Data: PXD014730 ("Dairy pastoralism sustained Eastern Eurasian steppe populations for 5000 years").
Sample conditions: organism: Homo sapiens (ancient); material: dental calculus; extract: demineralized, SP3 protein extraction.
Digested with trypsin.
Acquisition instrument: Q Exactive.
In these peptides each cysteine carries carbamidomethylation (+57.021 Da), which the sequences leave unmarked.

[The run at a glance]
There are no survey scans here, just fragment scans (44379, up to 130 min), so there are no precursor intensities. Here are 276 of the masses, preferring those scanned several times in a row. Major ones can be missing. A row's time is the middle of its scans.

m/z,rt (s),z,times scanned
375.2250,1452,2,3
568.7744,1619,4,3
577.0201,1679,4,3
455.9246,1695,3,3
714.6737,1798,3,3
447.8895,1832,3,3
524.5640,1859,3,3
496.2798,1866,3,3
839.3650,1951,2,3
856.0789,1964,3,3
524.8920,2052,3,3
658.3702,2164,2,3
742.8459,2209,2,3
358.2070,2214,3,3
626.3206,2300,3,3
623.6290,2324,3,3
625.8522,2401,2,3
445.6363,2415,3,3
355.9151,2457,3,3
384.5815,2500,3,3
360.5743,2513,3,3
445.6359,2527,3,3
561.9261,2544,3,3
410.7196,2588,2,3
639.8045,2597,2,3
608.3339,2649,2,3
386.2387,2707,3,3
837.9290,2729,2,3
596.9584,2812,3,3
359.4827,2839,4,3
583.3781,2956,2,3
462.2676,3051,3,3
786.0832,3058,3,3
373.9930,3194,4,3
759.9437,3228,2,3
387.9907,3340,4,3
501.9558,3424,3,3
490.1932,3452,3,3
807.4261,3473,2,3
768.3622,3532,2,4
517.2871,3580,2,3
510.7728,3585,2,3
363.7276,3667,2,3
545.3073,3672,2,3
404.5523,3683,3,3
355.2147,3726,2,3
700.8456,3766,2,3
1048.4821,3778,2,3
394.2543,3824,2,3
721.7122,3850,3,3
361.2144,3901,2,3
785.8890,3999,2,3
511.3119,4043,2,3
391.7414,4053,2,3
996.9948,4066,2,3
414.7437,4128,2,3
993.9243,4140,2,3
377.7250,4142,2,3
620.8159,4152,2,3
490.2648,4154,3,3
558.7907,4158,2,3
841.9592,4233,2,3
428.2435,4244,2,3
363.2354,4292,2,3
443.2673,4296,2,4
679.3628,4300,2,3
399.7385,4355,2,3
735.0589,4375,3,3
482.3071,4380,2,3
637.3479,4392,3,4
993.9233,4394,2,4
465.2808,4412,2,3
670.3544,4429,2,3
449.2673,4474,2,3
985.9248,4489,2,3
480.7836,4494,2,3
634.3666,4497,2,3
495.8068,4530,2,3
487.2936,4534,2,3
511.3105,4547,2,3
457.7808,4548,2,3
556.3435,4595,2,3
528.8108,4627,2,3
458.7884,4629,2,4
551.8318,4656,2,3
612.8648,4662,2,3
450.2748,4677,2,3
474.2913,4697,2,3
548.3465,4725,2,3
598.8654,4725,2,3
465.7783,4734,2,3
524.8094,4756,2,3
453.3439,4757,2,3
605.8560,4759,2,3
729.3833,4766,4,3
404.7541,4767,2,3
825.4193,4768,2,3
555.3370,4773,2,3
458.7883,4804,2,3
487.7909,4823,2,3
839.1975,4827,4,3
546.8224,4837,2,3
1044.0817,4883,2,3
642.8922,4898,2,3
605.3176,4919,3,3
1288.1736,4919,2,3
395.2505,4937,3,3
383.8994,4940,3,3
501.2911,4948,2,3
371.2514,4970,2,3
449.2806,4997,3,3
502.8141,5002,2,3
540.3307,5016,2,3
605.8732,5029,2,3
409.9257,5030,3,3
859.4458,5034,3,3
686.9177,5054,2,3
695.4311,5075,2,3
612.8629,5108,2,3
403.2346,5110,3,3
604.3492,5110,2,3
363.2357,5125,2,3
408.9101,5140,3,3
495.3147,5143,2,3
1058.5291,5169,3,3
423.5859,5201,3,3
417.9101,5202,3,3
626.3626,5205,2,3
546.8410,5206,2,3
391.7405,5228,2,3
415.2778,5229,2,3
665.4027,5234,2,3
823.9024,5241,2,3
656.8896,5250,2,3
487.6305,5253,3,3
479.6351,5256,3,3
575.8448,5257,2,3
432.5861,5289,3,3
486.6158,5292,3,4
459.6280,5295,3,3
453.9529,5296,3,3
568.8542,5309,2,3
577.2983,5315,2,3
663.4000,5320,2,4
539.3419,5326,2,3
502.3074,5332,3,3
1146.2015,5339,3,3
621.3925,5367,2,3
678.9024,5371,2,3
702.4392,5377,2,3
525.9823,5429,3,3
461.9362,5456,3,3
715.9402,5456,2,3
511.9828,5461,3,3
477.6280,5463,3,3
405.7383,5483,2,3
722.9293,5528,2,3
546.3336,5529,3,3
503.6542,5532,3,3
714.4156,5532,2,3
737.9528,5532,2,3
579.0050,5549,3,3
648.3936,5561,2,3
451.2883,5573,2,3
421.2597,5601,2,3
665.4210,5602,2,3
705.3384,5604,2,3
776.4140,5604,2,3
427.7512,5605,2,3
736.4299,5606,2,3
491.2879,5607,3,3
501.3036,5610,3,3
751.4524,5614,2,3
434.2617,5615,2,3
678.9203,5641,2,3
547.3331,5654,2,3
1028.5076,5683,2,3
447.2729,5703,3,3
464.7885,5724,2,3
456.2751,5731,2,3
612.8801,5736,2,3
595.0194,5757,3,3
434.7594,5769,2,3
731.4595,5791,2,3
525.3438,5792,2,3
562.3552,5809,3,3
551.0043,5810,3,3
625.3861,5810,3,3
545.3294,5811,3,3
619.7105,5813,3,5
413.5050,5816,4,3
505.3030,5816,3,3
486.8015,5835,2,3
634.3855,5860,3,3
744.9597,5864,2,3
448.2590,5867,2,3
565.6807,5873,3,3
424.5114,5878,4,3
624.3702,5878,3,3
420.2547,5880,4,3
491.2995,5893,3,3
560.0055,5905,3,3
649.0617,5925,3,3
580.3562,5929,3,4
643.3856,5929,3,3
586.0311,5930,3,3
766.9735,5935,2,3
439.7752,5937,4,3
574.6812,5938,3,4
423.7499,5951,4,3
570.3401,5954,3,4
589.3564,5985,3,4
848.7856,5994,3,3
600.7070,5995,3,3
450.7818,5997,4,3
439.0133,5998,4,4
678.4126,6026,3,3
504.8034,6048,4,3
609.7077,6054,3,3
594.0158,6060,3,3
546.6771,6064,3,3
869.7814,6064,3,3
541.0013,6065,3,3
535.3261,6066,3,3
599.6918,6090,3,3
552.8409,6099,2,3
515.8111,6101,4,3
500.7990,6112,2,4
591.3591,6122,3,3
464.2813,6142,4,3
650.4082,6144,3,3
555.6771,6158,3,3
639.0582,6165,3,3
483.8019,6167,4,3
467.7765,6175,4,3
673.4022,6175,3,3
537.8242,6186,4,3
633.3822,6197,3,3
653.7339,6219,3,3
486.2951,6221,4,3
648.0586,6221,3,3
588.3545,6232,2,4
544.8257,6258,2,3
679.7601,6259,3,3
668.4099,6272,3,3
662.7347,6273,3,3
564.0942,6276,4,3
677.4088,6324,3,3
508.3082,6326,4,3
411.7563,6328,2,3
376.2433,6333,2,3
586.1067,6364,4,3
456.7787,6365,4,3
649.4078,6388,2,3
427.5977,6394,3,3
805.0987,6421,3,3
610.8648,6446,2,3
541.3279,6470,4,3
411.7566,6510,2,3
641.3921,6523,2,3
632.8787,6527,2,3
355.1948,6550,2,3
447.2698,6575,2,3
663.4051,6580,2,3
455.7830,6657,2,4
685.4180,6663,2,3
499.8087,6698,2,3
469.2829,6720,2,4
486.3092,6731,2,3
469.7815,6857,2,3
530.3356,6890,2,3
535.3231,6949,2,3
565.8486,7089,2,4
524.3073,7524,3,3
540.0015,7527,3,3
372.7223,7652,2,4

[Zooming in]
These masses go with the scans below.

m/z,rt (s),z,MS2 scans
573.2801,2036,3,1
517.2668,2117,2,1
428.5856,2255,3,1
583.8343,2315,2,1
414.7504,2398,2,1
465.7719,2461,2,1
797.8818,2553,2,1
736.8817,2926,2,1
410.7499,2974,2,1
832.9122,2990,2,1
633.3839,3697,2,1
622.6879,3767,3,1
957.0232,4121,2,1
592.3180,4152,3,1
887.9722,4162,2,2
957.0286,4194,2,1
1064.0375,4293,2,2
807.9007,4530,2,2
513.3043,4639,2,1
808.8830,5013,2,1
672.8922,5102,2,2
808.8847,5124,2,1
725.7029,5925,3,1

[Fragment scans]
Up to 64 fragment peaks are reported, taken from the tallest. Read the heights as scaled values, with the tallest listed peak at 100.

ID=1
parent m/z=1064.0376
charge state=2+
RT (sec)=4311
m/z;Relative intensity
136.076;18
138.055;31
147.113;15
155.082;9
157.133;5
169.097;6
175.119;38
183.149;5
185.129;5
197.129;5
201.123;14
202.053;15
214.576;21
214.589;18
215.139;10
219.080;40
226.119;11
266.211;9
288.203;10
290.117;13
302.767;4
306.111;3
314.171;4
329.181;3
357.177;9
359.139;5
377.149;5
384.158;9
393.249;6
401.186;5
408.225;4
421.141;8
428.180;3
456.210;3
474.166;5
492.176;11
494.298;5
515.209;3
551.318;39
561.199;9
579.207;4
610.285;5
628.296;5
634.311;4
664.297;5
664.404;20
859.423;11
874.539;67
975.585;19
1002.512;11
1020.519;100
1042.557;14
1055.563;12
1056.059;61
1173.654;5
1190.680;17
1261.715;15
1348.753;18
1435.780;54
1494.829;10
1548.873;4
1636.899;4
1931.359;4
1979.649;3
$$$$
Explained peaks:
147.11: y1 +K
393.25: y3 +FV
494.30: y4 +T
551.32: y5 +G
664.40: y6 +I
874.54: y8 +PI
975.59: y9 +T
1190.68: y11 +QS
1261.72: y12 +A
1348.75: y13 +S
1435.78: y14 +S
1548.87: y15 +I
219.08: b2 +AM[+15.9949]
290.12: b3 +A
377.15: b4 +S
492.18: b5 +D
579.21: b6 +S
1173.65: y11-NH3
155.08: b2-CH4SO
226.12: b3-CH4SO
359.14: b4-H2O
428.18: b5-CH4SO
474.17: b5-H2O
515.21: b6-CH4SO
561.20: b6-H2O
628.30: b7-CH4SO
201.12: int. SI
306.11: int. M[+15.9949]AS
421.14: int. M[+15.9949]ASD
Candidates:
1. AM[+15.9949]ASDSISSAQSTPIIGTFVK, very high

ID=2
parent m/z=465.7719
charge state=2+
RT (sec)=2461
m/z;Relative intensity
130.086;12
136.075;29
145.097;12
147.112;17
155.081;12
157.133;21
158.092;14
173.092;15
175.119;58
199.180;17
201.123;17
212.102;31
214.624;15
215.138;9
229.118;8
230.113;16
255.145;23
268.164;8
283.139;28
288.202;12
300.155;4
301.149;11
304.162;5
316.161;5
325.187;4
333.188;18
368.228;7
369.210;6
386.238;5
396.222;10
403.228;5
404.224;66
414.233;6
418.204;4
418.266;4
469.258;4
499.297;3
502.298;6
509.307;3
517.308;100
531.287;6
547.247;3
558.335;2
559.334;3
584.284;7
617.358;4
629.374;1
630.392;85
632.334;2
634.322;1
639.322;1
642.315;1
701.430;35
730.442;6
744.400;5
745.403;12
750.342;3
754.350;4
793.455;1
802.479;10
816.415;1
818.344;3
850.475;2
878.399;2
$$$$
Explained peaks:
175.12: y1 +R
333.19: y3 +AS
404.22: y4 +A
517.31: y5 +L
630.39: y6 +L
701.43: y7 +A
802.48: y8 +T
230.11: b3 +GAT
301.15: b4 +A
414.23: b5 +L
158.09: y1-NH3
316.16: y3-NH3
499.30: y5-H2O
212.10: b3-H2O
283.14: b4-H2O
396.22: b5-H2O
509.31: b6-H2O
386.24: a5
145.10: int. AT-CO
155.08: int. AT-H2O
173.09: int. AT
Candidates:
1. GATALLAASR, high

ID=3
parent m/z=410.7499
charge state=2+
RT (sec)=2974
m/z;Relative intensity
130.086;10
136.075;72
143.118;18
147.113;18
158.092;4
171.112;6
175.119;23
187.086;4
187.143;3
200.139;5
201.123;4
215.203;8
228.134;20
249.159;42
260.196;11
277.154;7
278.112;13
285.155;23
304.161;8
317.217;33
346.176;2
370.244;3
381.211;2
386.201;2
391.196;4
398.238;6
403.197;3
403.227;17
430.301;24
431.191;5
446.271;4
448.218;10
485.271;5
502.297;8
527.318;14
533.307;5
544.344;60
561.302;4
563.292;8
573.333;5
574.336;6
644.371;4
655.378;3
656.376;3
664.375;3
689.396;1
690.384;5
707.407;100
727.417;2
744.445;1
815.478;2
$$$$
Explained peaks:
147.11: y1 +K
260.20: y2 +L
317.22: y3 +G
430.30: y4 +L
544.34: y5 +N
707.41: y6 +Y
277.15: b2 +LY
391.20: b3 +N
561.30: b5 +LG
130.09: y1-NH3
527.32: y5-NH3
690.38: y6-NH3
656.38: b6-H2O
249.16: a2
533.31: a5
143.12: int. LG-CO
171.11: int. LG
200.14: int. NL-CO
228.13: int. NL
278.11: int. YN
285.16: int. NLG
398.24: int. NLGL
448.22: int. YNLG
136.08: imm Y
Candidates:
1. LYNLGLK, very high

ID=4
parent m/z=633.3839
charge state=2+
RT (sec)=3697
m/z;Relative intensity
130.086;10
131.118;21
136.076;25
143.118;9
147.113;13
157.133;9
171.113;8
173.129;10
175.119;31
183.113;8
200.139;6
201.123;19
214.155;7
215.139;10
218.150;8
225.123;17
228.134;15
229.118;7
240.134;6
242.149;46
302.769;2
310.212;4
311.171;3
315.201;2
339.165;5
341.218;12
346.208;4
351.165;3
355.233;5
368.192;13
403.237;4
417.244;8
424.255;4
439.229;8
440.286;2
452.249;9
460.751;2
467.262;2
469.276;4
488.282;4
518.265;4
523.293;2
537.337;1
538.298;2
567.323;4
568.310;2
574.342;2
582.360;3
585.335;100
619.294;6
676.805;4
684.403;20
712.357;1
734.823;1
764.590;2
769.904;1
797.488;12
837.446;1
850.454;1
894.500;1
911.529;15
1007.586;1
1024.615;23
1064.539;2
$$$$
Explained peaks:
147.11: y1 +K
218.15: y2 +A
346.21: y3 +Q
417.24: y4 +A
488.28: y5 +A
585.34: y6 +P
684.40: y7 +V
797.49: y8 +L
911.53: y9 +N
1024.62: y10 +L
242.15: b2 +LQ
355.23: b3 +L
469.28: b4 +N
582.36: b5 +L
130.09: y1-NH3
200.14: y2-H2O
201.12: y2-NH3
568.31: y6-NH3
894.50: y9-NH3
1007.59: y10-NH3
225.12: b2-NH3
452.25: b4-NH3
214.16: a2
228.13: int. LN
240.13: int. PAA
310.21: int. LVP
341.22: int. LNL
368.19: int. PAAQ
424.26: int. NLVP
439.23: int. PAAQA
440.29: int. LNLV
Candidates:
1. LQLNLVPAAQAK, very high

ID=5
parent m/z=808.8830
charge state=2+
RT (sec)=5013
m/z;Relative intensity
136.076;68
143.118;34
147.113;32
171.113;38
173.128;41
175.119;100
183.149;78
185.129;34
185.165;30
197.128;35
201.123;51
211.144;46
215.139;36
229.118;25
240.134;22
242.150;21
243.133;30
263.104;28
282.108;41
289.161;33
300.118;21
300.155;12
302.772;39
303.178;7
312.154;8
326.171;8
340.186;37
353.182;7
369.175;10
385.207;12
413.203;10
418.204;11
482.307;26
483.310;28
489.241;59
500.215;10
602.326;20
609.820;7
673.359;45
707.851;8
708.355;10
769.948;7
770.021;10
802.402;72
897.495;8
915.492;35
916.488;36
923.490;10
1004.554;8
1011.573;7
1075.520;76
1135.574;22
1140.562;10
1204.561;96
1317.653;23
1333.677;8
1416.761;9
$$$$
Explained peaks:
175.12: y1 +R
289.16: y2 +N
418.20: y3 +E
489.24: y4 +A
602.33: y5 +I
673.36: y6 +A
802.40: y7 +Q[+0.9840]
915.49: y8 +I
1075.52: y9 +C
1204.56: y10 +Q[+0.9840]
1317.65: y11 +I
707.85: y12++ +P
300.12: b3 +DSP
413.20: b4 +I
282.11: b3-H2O
385.21: a4
340.19: int. PIQ[+0.9840]
500.22: int. PIQ[+0.9840]C
708.36: y12++ isotope
916.49: y8 isotope
Candidates:
1. DSPIQ[+0.9840]CIQ[+0.9840]AIAENR, very high

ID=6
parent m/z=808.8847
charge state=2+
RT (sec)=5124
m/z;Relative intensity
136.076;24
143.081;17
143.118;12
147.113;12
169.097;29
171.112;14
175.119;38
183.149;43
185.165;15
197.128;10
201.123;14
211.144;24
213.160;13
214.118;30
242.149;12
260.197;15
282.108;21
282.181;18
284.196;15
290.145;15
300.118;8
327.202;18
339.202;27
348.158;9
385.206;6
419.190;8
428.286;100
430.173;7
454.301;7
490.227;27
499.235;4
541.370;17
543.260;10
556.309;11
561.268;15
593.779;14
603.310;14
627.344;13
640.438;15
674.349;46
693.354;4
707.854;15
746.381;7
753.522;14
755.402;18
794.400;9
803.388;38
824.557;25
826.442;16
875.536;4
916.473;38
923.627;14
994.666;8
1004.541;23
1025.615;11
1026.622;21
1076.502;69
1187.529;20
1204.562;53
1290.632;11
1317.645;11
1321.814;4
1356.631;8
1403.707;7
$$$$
Same precursor as scan 5, but 2 min later. A modification may sit on another residue here, which would move the fragments between the two sites. The peaks in common include that scan's b3, y1, y10, y11 and y12++.
Explained peaks:
175.12: y1 +R
290.15: y2 +N[+0.9840]
419.19: y3 +E
490.23: y4 +A
603.31: y5 +I
674.35: y6 +A
803.39: y7 +Q[+0.9840]
916.47: y8 +I
1076.50: y9 +C
1204.56: y10 +Q
1317.65: y11 +I
707.85: y12++ +P
300.12: b3 +DSP
1187.53: y10-NH3
593.78: y10-H2O++
282.11: b3-H2O
339.20: int. PIQ
385.21: int. Q[+0.9840]AIA
499.24: int. PIQC
Candidates:
1. DSPIQCIQ[+0.9840]AIAEN[+0.9840]R, very high

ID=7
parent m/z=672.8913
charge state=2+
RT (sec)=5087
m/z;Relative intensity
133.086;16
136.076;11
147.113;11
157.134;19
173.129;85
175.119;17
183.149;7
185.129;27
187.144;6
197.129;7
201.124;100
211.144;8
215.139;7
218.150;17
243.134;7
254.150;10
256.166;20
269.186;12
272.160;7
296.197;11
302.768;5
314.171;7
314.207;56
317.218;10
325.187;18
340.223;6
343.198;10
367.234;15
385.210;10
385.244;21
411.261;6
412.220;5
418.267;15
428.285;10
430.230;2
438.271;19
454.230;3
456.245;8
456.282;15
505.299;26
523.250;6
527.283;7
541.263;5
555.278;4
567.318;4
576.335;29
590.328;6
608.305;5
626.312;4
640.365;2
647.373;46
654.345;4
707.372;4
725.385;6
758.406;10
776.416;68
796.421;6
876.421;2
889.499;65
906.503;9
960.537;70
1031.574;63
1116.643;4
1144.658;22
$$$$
Explained peaks:
147.11: y1 +K
218.15: y2 +A
317.22: y3 +V
418.27: y4 +T
505.30: y5 +S
576.34: y6 +A
647.37: y7 +A
776.42: y8 +E
889.50: y9 +L
960.54: y10 +A
1031.57: y11 +A
1144.66: y12 +L
201.12: b2 +SL
314.21: b3 +L
385.24: b4 +A
456.28: b5 +A
758.41: y8-H2O
296.20: b3-H2O
367.23: b4-H2O
438.27: b5-H2O
173.13: a2
428.29: a5
157.13: int. LA-CO
185.13: int. LA
215.14: int. LE-CO
243.13: int. LE
254.15: int. TVA-H2O
256.17: int. LAA
272.16: int. TVA
314.17: int. ALE
385.21: int. AALE
Candidates:
1. SLLAALEAASTVAK, very high

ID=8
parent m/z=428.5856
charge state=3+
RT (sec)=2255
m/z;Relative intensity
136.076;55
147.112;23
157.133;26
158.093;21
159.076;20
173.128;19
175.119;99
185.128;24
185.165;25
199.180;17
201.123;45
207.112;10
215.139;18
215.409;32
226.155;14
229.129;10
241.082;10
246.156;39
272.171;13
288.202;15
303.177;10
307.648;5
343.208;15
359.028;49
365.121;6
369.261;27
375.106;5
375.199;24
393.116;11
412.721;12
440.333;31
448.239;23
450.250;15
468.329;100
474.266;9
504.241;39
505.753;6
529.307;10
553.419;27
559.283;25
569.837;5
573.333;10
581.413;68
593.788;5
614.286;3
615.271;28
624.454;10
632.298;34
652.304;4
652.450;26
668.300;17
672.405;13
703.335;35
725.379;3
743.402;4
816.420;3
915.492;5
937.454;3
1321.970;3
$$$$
Explained peaks:
175.12: y1 +R
246.16: y2 +A
375.20: y3 +E
504.24: y4 +E
632.30: y5 +Q
703.34: y6 +A
816.42: y7 +L
915.49: y8 +V
369.26: b3 +RVI
468.33: b4 +V
581.41: b5 +L
652.45: b6 +A
158.09: y1-NH3
229.13: y2-NH3
614.29: y5-H2O
615.27: y5-NH3
307.65: y5-H2O++
226.16: b4-NH3++
440.33: a4
553.42: a5
624.45: a6
157.13: int. LA-CO
185.13: int. LA
Candidates:
1. RVIVLAQEEAR, very high

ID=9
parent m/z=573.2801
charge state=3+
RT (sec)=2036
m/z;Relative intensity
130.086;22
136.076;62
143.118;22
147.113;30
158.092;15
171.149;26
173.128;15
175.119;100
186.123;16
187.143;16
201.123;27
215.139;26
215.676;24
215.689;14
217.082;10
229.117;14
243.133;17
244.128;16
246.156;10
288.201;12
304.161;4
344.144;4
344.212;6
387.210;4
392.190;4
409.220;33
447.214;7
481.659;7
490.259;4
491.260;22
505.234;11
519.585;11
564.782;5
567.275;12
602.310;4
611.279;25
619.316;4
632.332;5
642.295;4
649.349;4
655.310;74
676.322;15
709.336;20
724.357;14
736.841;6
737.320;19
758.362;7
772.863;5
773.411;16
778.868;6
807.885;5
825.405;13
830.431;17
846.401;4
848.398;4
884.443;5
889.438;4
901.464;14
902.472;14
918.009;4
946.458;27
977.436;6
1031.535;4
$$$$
Explained peaks:
175.12: y1 +R
246.16: y2 +A
409.22: y3 +Y
611.28: y5 +SD
724.36: y6 +I
825.41: y7 +T
491.26: y8++ +R
709.34: y12++
737.32: b7
447.21: b8++ +R
655.31: b12++
736.84: b13++ +Y
158.09: y1-NH3
392.19: y3-NH3
778.87: y13-NH3++
977.44: b9-NH3
567.28: precursor-H2O+++
173.13: int. IS-CO
187.14: int. TI-CO
201.12: int. IS
215.14: int. TI
136.08: imm Y
Candidates:
1. SGRFSSDRTISDYAR, very high

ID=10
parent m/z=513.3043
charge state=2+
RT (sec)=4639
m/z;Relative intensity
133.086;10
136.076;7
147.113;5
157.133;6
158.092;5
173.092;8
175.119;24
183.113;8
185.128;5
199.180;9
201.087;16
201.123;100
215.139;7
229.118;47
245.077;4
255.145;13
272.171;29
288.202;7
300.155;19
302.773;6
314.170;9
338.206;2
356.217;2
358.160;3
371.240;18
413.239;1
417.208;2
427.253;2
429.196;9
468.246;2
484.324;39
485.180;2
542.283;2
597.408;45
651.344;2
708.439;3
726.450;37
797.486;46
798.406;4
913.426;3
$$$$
Explained peaks:
175.12: y1 +R
272.17: y2 +P
371.24: y3 +V
484.32: y4 +L
597.41: y5 +L
726.45: y6 +E
797.49: y7 +A
229.12: b2 +DL
300.16: b3 +A
429.20: b4 +E
542.28: b5 +L
158.09: y1-NH3
255.15: y2-NH3
708.44: y6-H2O
201.12: a2
157.13: int. LA-CO
173.09: int. AE-CO
185.13: int. LA
201.09: int. AE
314.17: int. LAE
338.21: int. ELL-H2O
356.22: int. ELL
427.25: int. LAEL
Candidates:
1. DLAELLVPR, very high

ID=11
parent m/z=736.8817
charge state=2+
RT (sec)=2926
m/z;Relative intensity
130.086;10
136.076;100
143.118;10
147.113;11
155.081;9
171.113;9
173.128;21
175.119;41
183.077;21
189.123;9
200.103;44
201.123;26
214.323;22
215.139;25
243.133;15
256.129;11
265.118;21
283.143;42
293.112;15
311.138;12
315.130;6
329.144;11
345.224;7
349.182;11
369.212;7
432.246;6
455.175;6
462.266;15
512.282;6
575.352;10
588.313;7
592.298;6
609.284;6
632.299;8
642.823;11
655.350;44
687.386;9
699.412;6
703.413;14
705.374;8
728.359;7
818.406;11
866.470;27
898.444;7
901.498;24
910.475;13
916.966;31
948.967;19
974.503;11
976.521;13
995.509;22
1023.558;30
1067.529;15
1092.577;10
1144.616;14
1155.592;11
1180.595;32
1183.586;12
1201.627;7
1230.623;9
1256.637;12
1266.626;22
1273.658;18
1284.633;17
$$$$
Explained peaks:
189.12: y2 +VA
818.41: y8
974.50: y9 +R
1144.62: y11 +GL
1273.66: y12 +E
200.10: b2 +AQ
329.14: b3 +E
655.35: b6 +GLR
910.48: b9 +PGT
1023.56: b10 +L
512.28: b10++
1183.59: b11 +C
592.30: b11++
1284.63: b12 +T
642.82: b12++
171.11: y2-H2O
1256.64: y12-NH3
183.08: b2-NH3
311.14: b3-H2O
1266.63: b12-H2O
1155.59: a11
728.36: precursor-NH3++
256.13: int. PGT
315.13: int. QEG
369.21: int. PGTL
Candidates:
1. AQEGLRPGTLCTVA, very high

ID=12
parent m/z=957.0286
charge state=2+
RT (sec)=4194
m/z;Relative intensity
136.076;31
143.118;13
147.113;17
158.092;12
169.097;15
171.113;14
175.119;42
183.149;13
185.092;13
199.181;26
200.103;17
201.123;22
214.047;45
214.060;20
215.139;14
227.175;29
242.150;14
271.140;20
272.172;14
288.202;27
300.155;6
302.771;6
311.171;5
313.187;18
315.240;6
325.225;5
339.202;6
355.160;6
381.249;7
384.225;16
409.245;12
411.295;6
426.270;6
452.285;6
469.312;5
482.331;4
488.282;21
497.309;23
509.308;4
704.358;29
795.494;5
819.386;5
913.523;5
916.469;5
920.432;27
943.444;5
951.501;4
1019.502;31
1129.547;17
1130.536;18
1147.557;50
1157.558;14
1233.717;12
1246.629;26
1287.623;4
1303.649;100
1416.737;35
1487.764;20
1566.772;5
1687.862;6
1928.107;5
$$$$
Explained peaks:
175.12: y1 +R
288.20: y2 +I
488.28: y4 +AE
704.36: y6 +TD
819.39: y7 +D
920.43: y8 +T
1019.50: y9 +V
1147.56: y10 +Q
1246.63: y11 +V
1303.65: y12 +G
1416.74: y13 +L
1487.76: y14 +A
227.18: b2 +LL
426.27: b4 +AQ
497.31: b5 +A
158.09: y1-NH3
1129.55: y10-H2O
1130.54: y10-NH3
409.25: b4-NH3
199.18: a2
469.31: a5
143.12: int. LG-CO
171.11: int. LG
200.10: int. AQ
201.12: int. VT
242.15: int. ALG
271.14: int. AQA
313.19: int. LAQ
384.23: int. LAQA
Candidates:
1. LLAQALGVQVTDTDAEIR, high

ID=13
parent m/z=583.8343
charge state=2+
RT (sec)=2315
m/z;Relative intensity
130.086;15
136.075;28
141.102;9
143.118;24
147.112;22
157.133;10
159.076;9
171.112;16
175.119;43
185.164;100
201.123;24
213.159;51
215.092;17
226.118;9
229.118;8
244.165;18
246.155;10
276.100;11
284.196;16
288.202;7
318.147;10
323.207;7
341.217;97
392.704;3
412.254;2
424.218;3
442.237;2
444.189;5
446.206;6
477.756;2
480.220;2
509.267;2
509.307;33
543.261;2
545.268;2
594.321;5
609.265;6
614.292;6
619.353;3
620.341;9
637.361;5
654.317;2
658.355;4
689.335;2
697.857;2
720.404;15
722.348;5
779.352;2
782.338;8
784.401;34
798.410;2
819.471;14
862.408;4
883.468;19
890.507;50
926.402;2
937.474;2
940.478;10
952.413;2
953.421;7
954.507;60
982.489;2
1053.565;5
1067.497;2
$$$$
Explained peaks:
147.11: y1 +K
244.17: y2 +P
341.22: y3 +P
412.25: y4 +A
509.31: y5 +P
637.36: y6 +Q
784.40: y7 +M[+15.9949]
392.70: y7++
883.47: y8 +V
442.24: y8++
954.51: y9 +A
477.76: y9++
1053.57: y10 +V
213.16: b2 +LV
284.20: b3 +A
658.36: b6 +VM[+15.9949]Q
130.09: y1-NH3
323.21: y3-H2O
620.34: y6-NH3
720.40: y7-CH4SO
819.47: y8-CH4SO
890.51: y9-CH4SO
937.47: y9-NH3
185.16: a2
143.12: int. VA-CO
171.11: int. VA
226.12: int. QP
276.10: int. M[+15.9949]Q
318.15: int. AVM[+15.9949]
444.19: int. M[+15.9949]QPA
446.21: int. AVM[+15.9949]Q
Candidates:
1. LVAVM[+15.9949]QPAPPK, very high

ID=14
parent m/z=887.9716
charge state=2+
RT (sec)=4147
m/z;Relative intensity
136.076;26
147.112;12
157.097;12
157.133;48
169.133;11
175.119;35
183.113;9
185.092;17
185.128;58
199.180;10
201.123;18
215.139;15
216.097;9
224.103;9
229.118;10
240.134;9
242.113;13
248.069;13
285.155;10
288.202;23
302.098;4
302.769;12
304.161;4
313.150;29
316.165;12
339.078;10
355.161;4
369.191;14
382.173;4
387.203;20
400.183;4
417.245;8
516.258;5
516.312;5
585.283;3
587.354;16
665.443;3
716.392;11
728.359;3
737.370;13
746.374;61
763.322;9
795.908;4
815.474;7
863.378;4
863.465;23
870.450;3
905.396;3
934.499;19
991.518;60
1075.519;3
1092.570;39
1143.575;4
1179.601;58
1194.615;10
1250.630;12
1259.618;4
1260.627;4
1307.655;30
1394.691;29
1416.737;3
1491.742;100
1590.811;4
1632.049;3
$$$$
Explained peaks:
175.12: y1 +R
288.20: y2 +L
417.25: y3 +E
516.31: y4 +V
587.35: y5 +A
716.39: y6 +E
863.47: y7 +F
934.50: y8 +A
991.52: y9 +G
1092.57: y10 +T
1179.60: y11 +S
1250.63: y12 +A
1307.66: y13 +G
1394.69: y14 +S
1491.74: y15 +P
746.37: y15++
1590.81: y16 +V
795.91: y16++
185.13: b2 +AI
1259.62: b14
737.37: y15-H2O++
157.13: a2
157.10: int. PS-CO
185.09: int. PS
201.12: int. VE-CO
216.10: int. SGA
224.10: int. PSG-H2O
229.12: int. VE
242.11: int. PSG
313.15: int. PSGA
400.18: int. PSGAS
1260.63: b14 isotope
Candidates:
1. AIVPSGASTGAFEAVELR, very high

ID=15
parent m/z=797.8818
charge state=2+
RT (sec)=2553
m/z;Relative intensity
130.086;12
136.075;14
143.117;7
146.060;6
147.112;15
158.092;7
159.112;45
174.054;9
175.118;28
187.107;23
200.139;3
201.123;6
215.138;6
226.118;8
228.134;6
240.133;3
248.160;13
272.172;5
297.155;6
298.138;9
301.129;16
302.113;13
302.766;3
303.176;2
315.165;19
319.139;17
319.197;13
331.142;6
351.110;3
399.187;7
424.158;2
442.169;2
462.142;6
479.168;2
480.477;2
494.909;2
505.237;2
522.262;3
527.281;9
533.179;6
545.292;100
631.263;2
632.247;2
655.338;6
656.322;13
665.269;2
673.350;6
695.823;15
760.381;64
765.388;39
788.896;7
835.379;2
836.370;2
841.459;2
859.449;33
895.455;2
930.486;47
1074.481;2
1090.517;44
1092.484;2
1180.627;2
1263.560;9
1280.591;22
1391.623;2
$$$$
Explained peaks:
147.11: y1 +K
248.16: y2 +T
319.20: y3 +A
545.29: y5 +PE
673.35: y6 +Q
760.38: y7 +S
859.45: y8 +V
930.49: y9 +A
1090.52: y10 +C
1280.59: y11 +W[+3.9949]
187.11: b2 +SV
315.17: b3 +Q
505.24: b4 +W[+3.9949]
665.27: b5 +C
835.38: b7 +AV
130.09: y1-NH3
527.28: y5-H2O
655.34: y6-H2O
656.32: y6-NH3
1263.56: y11-NH3
1391.62: y12-NH3
695.82: y12-H2O++
297.16: b3-H2O
298.14: b3-NH3
159.11: a2
200.14: int. VQ-CO
226.12: int. QP
228.13: int. VQ
319.14: int. QW[+3.9949]
331.14: int. CAV
351.11: int. W[+3.9949]C
399.19: int. PEAT
479.17: int. QW[+3.9949]C
Candidates:
1. SVQW[+3.9949]CAVSQPEATK, high

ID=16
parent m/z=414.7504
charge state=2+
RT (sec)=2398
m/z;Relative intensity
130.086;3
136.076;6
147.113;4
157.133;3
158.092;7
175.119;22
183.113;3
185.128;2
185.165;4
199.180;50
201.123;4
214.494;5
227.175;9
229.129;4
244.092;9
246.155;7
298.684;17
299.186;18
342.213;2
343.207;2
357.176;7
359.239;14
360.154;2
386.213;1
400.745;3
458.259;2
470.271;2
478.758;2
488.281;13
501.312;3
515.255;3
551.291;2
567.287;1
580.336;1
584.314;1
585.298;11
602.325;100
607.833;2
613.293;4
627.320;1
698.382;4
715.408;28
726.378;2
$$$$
Explained peaks:
175.12: y1 +R
246.16: y2 +A
359.24: y3 +I
488.28: y4 +E
602.33: y5 +N
715.41: y6 +L
227.18: b2 +LL
158.09: y1-NH3
229.13: y2-NH3
342.21: y3-NH3
470.27: y4-H2O
584.31: y5-H2O
585.30: y5-NH3
698.38: y6-NH3
199.18: a2
157.13: int. IA-CO
185.13: int. IA
244.09: int. NE
357.18: int. LNE
Candidates:
1. LLNEIAR, very high

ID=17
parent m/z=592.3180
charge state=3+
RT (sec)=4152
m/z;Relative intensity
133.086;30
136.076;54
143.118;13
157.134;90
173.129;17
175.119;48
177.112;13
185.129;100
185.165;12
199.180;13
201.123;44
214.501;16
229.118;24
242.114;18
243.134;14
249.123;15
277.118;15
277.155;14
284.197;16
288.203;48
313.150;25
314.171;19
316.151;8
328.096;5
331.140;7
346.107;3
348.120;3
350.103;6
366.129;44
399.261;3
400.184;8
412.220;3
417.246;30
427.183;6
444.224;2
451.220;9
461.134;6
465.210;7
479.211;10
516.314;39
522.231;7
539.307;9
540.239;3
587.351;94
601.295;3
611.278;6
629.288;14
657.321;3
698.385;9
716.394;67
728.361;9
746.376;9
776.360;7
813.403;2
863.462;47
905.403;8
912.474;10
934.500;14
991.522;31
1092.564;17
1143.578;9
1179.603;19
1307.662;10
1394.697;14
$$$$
The same neutral mass as scan 14, in a different charge state and at about the same time. Shared peaks include scan 14's y7, y8, y9, y10, y11, y13, y14 and y15++.
Explained peaks:
175.12: y1 +R
288.20: y2 +L
417.25: y3 +E
516.31: y4 +V
587.35: y5 +A
716.39: y6 +E
863.46: y7 +F
934.50: y8 +A
991.52: y9 +G
1092.56: y10 +T
1179.60: y11 +S
1307.66: y13 +GA
1394.70: y14 +S
746.38: y15++ +P
185.13: b2 +AI
284.20: b3 +V
912.47: b11
698.39: y6-H2O
157.13: a2
201.12: int. VE-CO
229.12: int. VE
242.11: int. PSG
243.13: int. EL
249.12: int. FE-CO
277.12: int. FE
313.15: int. PSGA
400.18: int. PSGAS
Candidates:
1. AIVPSGASTGAFEAVELR, very high

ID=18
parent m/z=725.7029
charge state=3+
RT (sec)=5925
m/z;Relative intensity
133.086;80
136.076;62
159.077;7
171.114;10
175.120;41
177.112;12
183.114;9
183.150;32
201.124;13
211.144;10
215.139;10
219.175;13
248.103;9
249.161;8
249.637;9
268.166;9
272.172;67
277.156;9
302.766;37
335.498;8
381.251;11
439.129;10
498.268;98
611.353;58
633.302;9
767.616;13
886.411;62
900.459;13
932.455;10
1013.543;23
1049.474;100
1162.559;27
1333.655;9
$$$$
Explained peaks:
175.12: y1 +R
272.17: y2 +P
498.27: y4 +PE
249.64: y4++
611.35: y5 +L
886.41: y7 +CD
1049.47: y8 +Y
1162.56: y9 +L
159.08: b2 +SA
633.30: b6
900.46: b9 +PIG
1013.54: b10 +L
171.11: int. IG
183.15: int. IP-CO
211.14: int. IP
248.10: int. GW[+3.9949]
249.16: int. LY-CO
268.17: int. PIG
277.16: int. LY
381.25: int. IPIG
439.13: int. YCD
136.08: imm Y
Candidates:
1. SAGW[+3.9949]NIPIGLLYCDLPEPR, high

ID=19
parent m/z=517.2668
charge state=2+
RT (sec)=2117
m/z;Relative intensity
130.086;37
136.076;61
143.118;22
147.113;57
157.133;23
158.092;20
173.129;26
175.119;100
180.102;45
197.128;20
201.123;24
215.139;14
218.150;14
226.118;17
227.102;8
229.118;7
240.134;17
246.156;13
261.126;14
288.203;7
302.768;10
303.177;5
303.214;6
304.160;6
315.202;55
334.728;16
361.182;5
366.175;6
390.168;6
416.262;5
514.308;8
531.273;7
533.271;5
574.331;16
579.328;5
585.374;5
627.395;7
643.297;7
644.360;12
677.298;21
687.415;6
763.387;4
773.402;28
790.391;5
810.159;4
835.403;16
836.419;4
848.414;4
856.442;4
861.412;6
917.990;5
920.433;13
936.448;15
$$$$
Explained peaks:
147.11: y1 +K
218.15: y2 +A
315.20: y3 +P
531.27: y5 +TD
644.36: y6 +L
773.40: y7 +E
920.43: y8 +M[+15.9949]
261.13: b2 +LM[+15.9949]
390.17: b3 +E
130.09: y1-NH3
201.12: y2-NH3
856.44: y8-CH4SO
197.13: b2-CH4SO
Candidates:
1. LM[+15.9949]ELTDPAK, very high

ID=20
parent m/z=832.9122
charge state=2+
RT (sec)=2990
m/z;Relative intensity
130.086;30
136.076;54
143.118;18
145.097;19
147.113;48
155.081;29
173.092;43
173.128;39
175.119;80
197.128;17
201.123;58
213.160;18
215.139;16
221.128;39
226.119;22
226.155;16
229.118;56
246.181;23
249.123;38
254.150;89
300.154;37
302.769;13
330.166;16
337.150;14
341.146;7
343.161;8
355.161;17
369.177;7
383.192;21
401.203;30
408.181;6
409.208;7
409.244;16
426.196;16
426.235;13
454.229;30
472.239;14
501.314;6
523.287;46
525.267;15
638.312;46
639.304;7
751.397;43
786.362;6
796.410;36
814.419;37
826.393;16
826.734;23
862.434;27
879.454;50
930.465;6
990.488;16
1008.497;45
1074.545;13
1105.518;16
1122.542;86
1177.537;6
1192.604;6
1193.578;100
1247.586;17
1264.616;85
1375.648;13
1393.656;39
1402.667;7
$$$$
Explained peaks:
147.11: y1 +K
246.18: y2 +V
409.24: y3 +Y
523.29: y4 +N
638.31: y5 +D
751.40: y6 +L
879.45: y7 +Q
1008.50: y8 +E
1122.54: y9 +N
1193.58: y10 +A
1264.62: y11 +A
1393.66: y12 +E
173.09: b2 +AT
401.20: b4 +VE
472.24: b5 +A
786.36: b8 +ANE
130.09: y1-NH3
862.43: y7-NH3
990.49: y8-H2O
1105.52: y9-NH3
1247.59: y11-NH3
1375.65: y12-H2O
155.08: b2-H2O
254.15: b3-H2O
383.19: b4-H2O
454.23: b5-H2O
525.27: b6-H2O
639.30: b7-H2O
145.10: a2
173.13: int. TV-CO
201.12: int. TV
229.12: int. VE
300.15: int. VEA
330.17: int. TVE
343.16: int. LDN
136.08: imm Y
Candidates:
1. ATVEAANEQLDNYVK, very high

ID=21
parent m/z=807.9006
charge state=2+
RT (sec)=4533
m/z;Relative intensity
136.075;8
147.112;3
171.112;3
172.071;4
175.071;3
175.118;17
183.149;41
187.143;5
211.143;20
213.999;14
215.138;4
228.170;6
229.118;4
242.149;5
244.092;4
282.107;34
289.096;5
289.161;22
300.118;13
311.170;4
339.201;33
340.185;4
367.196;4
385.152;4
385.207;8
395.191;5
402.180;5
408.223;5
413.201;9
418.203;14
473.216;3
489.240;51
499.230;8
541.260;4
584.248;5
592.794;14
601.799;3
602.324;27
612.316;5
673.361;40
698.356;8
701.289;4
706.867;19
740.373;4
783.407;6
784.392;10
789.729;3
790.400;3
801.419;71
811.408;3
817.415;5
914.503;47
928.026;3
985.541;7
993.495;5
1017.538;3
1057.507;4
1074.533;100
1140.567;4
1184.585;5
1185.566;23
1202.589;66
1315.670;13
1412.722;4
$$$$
Relative to scan 5, the neutral mass is about 1.96 Da lighter. Recurring here: that scan's b3, b4, y1, y2, y3, y4, y5 and y6. Moved by the same mass, divided by the ion's charge: scan 5's y10 to 1202.59, y11 to 1315.67, y12++ to 706.87.
Explained peaks:
175.12: y1 +R
289.16: y2 +N
418.20: y3 +E
489.24: y4 +A
602.32: y5 +I
673.36: y6 +A
801.42: y7 +Q
914.50: y8 +I
1074.53: y9 +C
1202.59: y10 +Q
601.80: y10++
1315.67: y11 +I
1412.72: y12 +P
706.87: y12++
300.12: b3 +DSP
413.20: b4 +I
541.26: b5 +Q
701.29: b6 +C
783.41: y7-H2O
784.39: y7-NH3
1057.51: y9-NH3
1184.59: y10-H2O
1185.57: y10-NH3
592.79: y10-H2O++
698.36: y12-NH3++
282.11: b3-H2O
395.19: b4-H2O
175.07: a2
385.21: a4
183.15: int. PI-CO
211.14: int. PI
242.15: int. IQ
244.09: int. EN
289.10: int. QC
339.20: int. PIQ
402.18: int. IQC
473.22: int. CIQA
499.23: int. PIQC
612.32: int. PIQCI
740.37: int. PIQCIQ
Candidates:
1. DSPIQCIQAIAENR, very high

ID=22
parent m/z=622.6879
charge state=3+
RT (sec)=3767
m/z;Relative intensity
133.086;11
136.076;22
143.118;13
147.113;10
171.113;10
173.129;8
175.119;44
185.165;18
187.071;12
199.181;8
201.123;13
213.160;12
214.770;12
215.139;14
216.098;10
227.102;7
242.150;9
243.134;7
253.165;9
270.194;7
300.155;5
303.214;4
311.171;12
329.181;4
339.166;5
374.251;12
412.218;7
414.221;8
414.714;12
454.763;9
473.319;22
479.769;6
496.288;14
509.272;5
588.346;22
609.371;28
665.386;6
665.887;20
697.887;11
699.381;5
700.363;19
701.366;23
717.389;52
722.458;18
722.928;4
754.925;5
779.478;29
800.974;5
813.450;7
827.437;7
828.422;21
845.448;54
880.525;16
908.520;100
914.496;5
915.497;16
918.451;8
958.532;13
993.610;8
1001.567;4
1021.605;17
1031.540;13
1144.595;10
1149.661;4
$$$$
Explained peaks:
175.12: y1 +R
303.21: y2 +K
374.25: y3 +A
473.32: y4 +V
588.35: y5 +D
717.39: y6 +E
845.45: y7 +Q
958.53: y8 +I
479.77: y8++
1144.60: y10 +GE
270.19: b2 +LR
496.29: b4 +PE
609.37: b5 +I
722.46: b6 +L
779.48: b7 +G
908.52: b8 +E
454.76: b8++
1021.61: b9 +I
1149.66: b10 +Q
699.38: y6-H2O
700.36: y6-NH3
827.44: y7-H2O
828.42: y7-NH3
414.22: y7-H2O++
414.71: y7-NH3++
253.17: b2-NH3
880.53: a8
993.61: a9
143.12: int. LG-CO
171.11: int. LG
187.07: int. GE
215.14: int. EI-CO
227.10: int. PE
242.15: int. IQ
243.13: int. EI
300.16: int. LGE
Candidates:
1. LRPEILGEIQEDVAKR, very high

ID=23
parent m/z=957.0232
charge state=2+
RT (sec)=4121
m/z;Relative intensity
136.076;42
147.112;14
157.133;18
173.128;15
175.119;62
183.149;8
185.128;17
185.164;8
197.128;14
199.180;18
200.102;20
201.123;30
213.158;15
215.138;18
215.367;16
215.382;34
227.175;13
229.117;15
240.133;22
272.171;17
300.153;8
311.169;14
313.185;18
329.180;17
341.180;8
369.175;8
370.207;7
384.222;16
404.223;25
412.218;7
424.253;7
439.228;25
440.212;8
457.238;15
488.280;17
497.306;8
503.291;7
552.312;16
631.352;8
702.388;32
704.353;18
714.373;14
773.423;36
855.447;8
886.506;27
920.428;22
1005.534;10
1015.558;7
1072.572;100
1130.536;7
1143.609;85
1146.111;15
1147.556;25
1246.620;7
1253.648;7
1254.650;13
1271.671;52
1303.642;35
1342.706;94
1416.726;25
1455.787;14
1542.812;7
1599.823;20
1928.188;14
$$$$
Explained peaks:
175.12: y1 +R
404.22: y4 +TGA
503.29: y5 +V
631.35: y6 +Q
702.39: y7 +A
773.42: y8 +A
886.51: y9 +L
1015.56: y10 +E
1072.57: y11 +G
1143.61: y12 +A
1271.67: y13 +Q
1342.71: y14 +A
1455.79: y15 +I
1542.81: y16 +S
1599.82: y17 +G
185.13: b2 +IA
313.19: b3 +Q
370.21: b4 +G
457.24: b5 +S
1253.65: y13-H2O
1254.65: y13-NH3
855.45: y18-H2O++
439.23: b5-H2O
440.21: b5-NH3
552.31: b6-H2O
157.13: a2
173.13: int. SI-CO
200.10: int. AQ
201.12: int. SI
300.15: int. GEL
311.17: int. QVT-H2O
329.18: int. QVT
384.22: int. IAQA
Candidates:
1. IAQGSIAQAGELAAQVTGAR isolated at M+1, high

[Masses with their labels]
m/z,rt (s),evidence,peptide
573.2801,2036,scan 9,SGRFSSDRTISDYAR
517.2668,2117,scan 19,LM[+15.9949]ELTDPAK
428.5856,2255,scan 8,RVIVLAQEEAR
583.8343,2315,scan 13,LVAVM[+15.9949]QPAPPK
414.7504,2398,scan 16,LLNEIAR
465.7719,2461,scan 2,GATALLAASR
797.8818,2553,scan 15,SVQW[+3.9949]CAVSQPEATK
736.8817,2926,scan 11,AQEGLRPGTLCTVA
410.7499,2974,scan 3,LYNLGLK
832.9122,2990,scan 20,ATVEAANEQLDNYVK
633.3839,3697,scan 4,LQLNLVPAAQAK
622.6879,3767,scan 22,LRPEILGEIQEDVAKR
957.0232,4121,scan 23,IAQGSIAQAGELAAQVTGAR isolated at M+1
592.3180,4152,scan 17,AIVPSGASTGAFEAVELR
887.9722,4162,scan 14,AIVPSGASTGAFEAVELR
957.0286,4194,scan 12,LLAQALGVQVTDTDAEIR
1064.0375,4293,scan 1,AM[+15.9949]ASDSISSAQSTPIIGTFVK
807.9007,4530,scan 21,DSPIQCIQAIAENR
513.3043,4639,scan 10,DLAELLVPR
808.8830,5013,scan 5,DSPIQ[+0.9840]CIQ[+0.9840]AIAENR
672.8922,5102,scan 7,SLLAALEAASTVAK
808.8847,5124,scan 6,DSPIQCIQ[+0.9840]AIAEN[+0.9840]R
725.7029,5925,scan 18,SAGW[+3.9949]NIPIGLLYCDLPEPR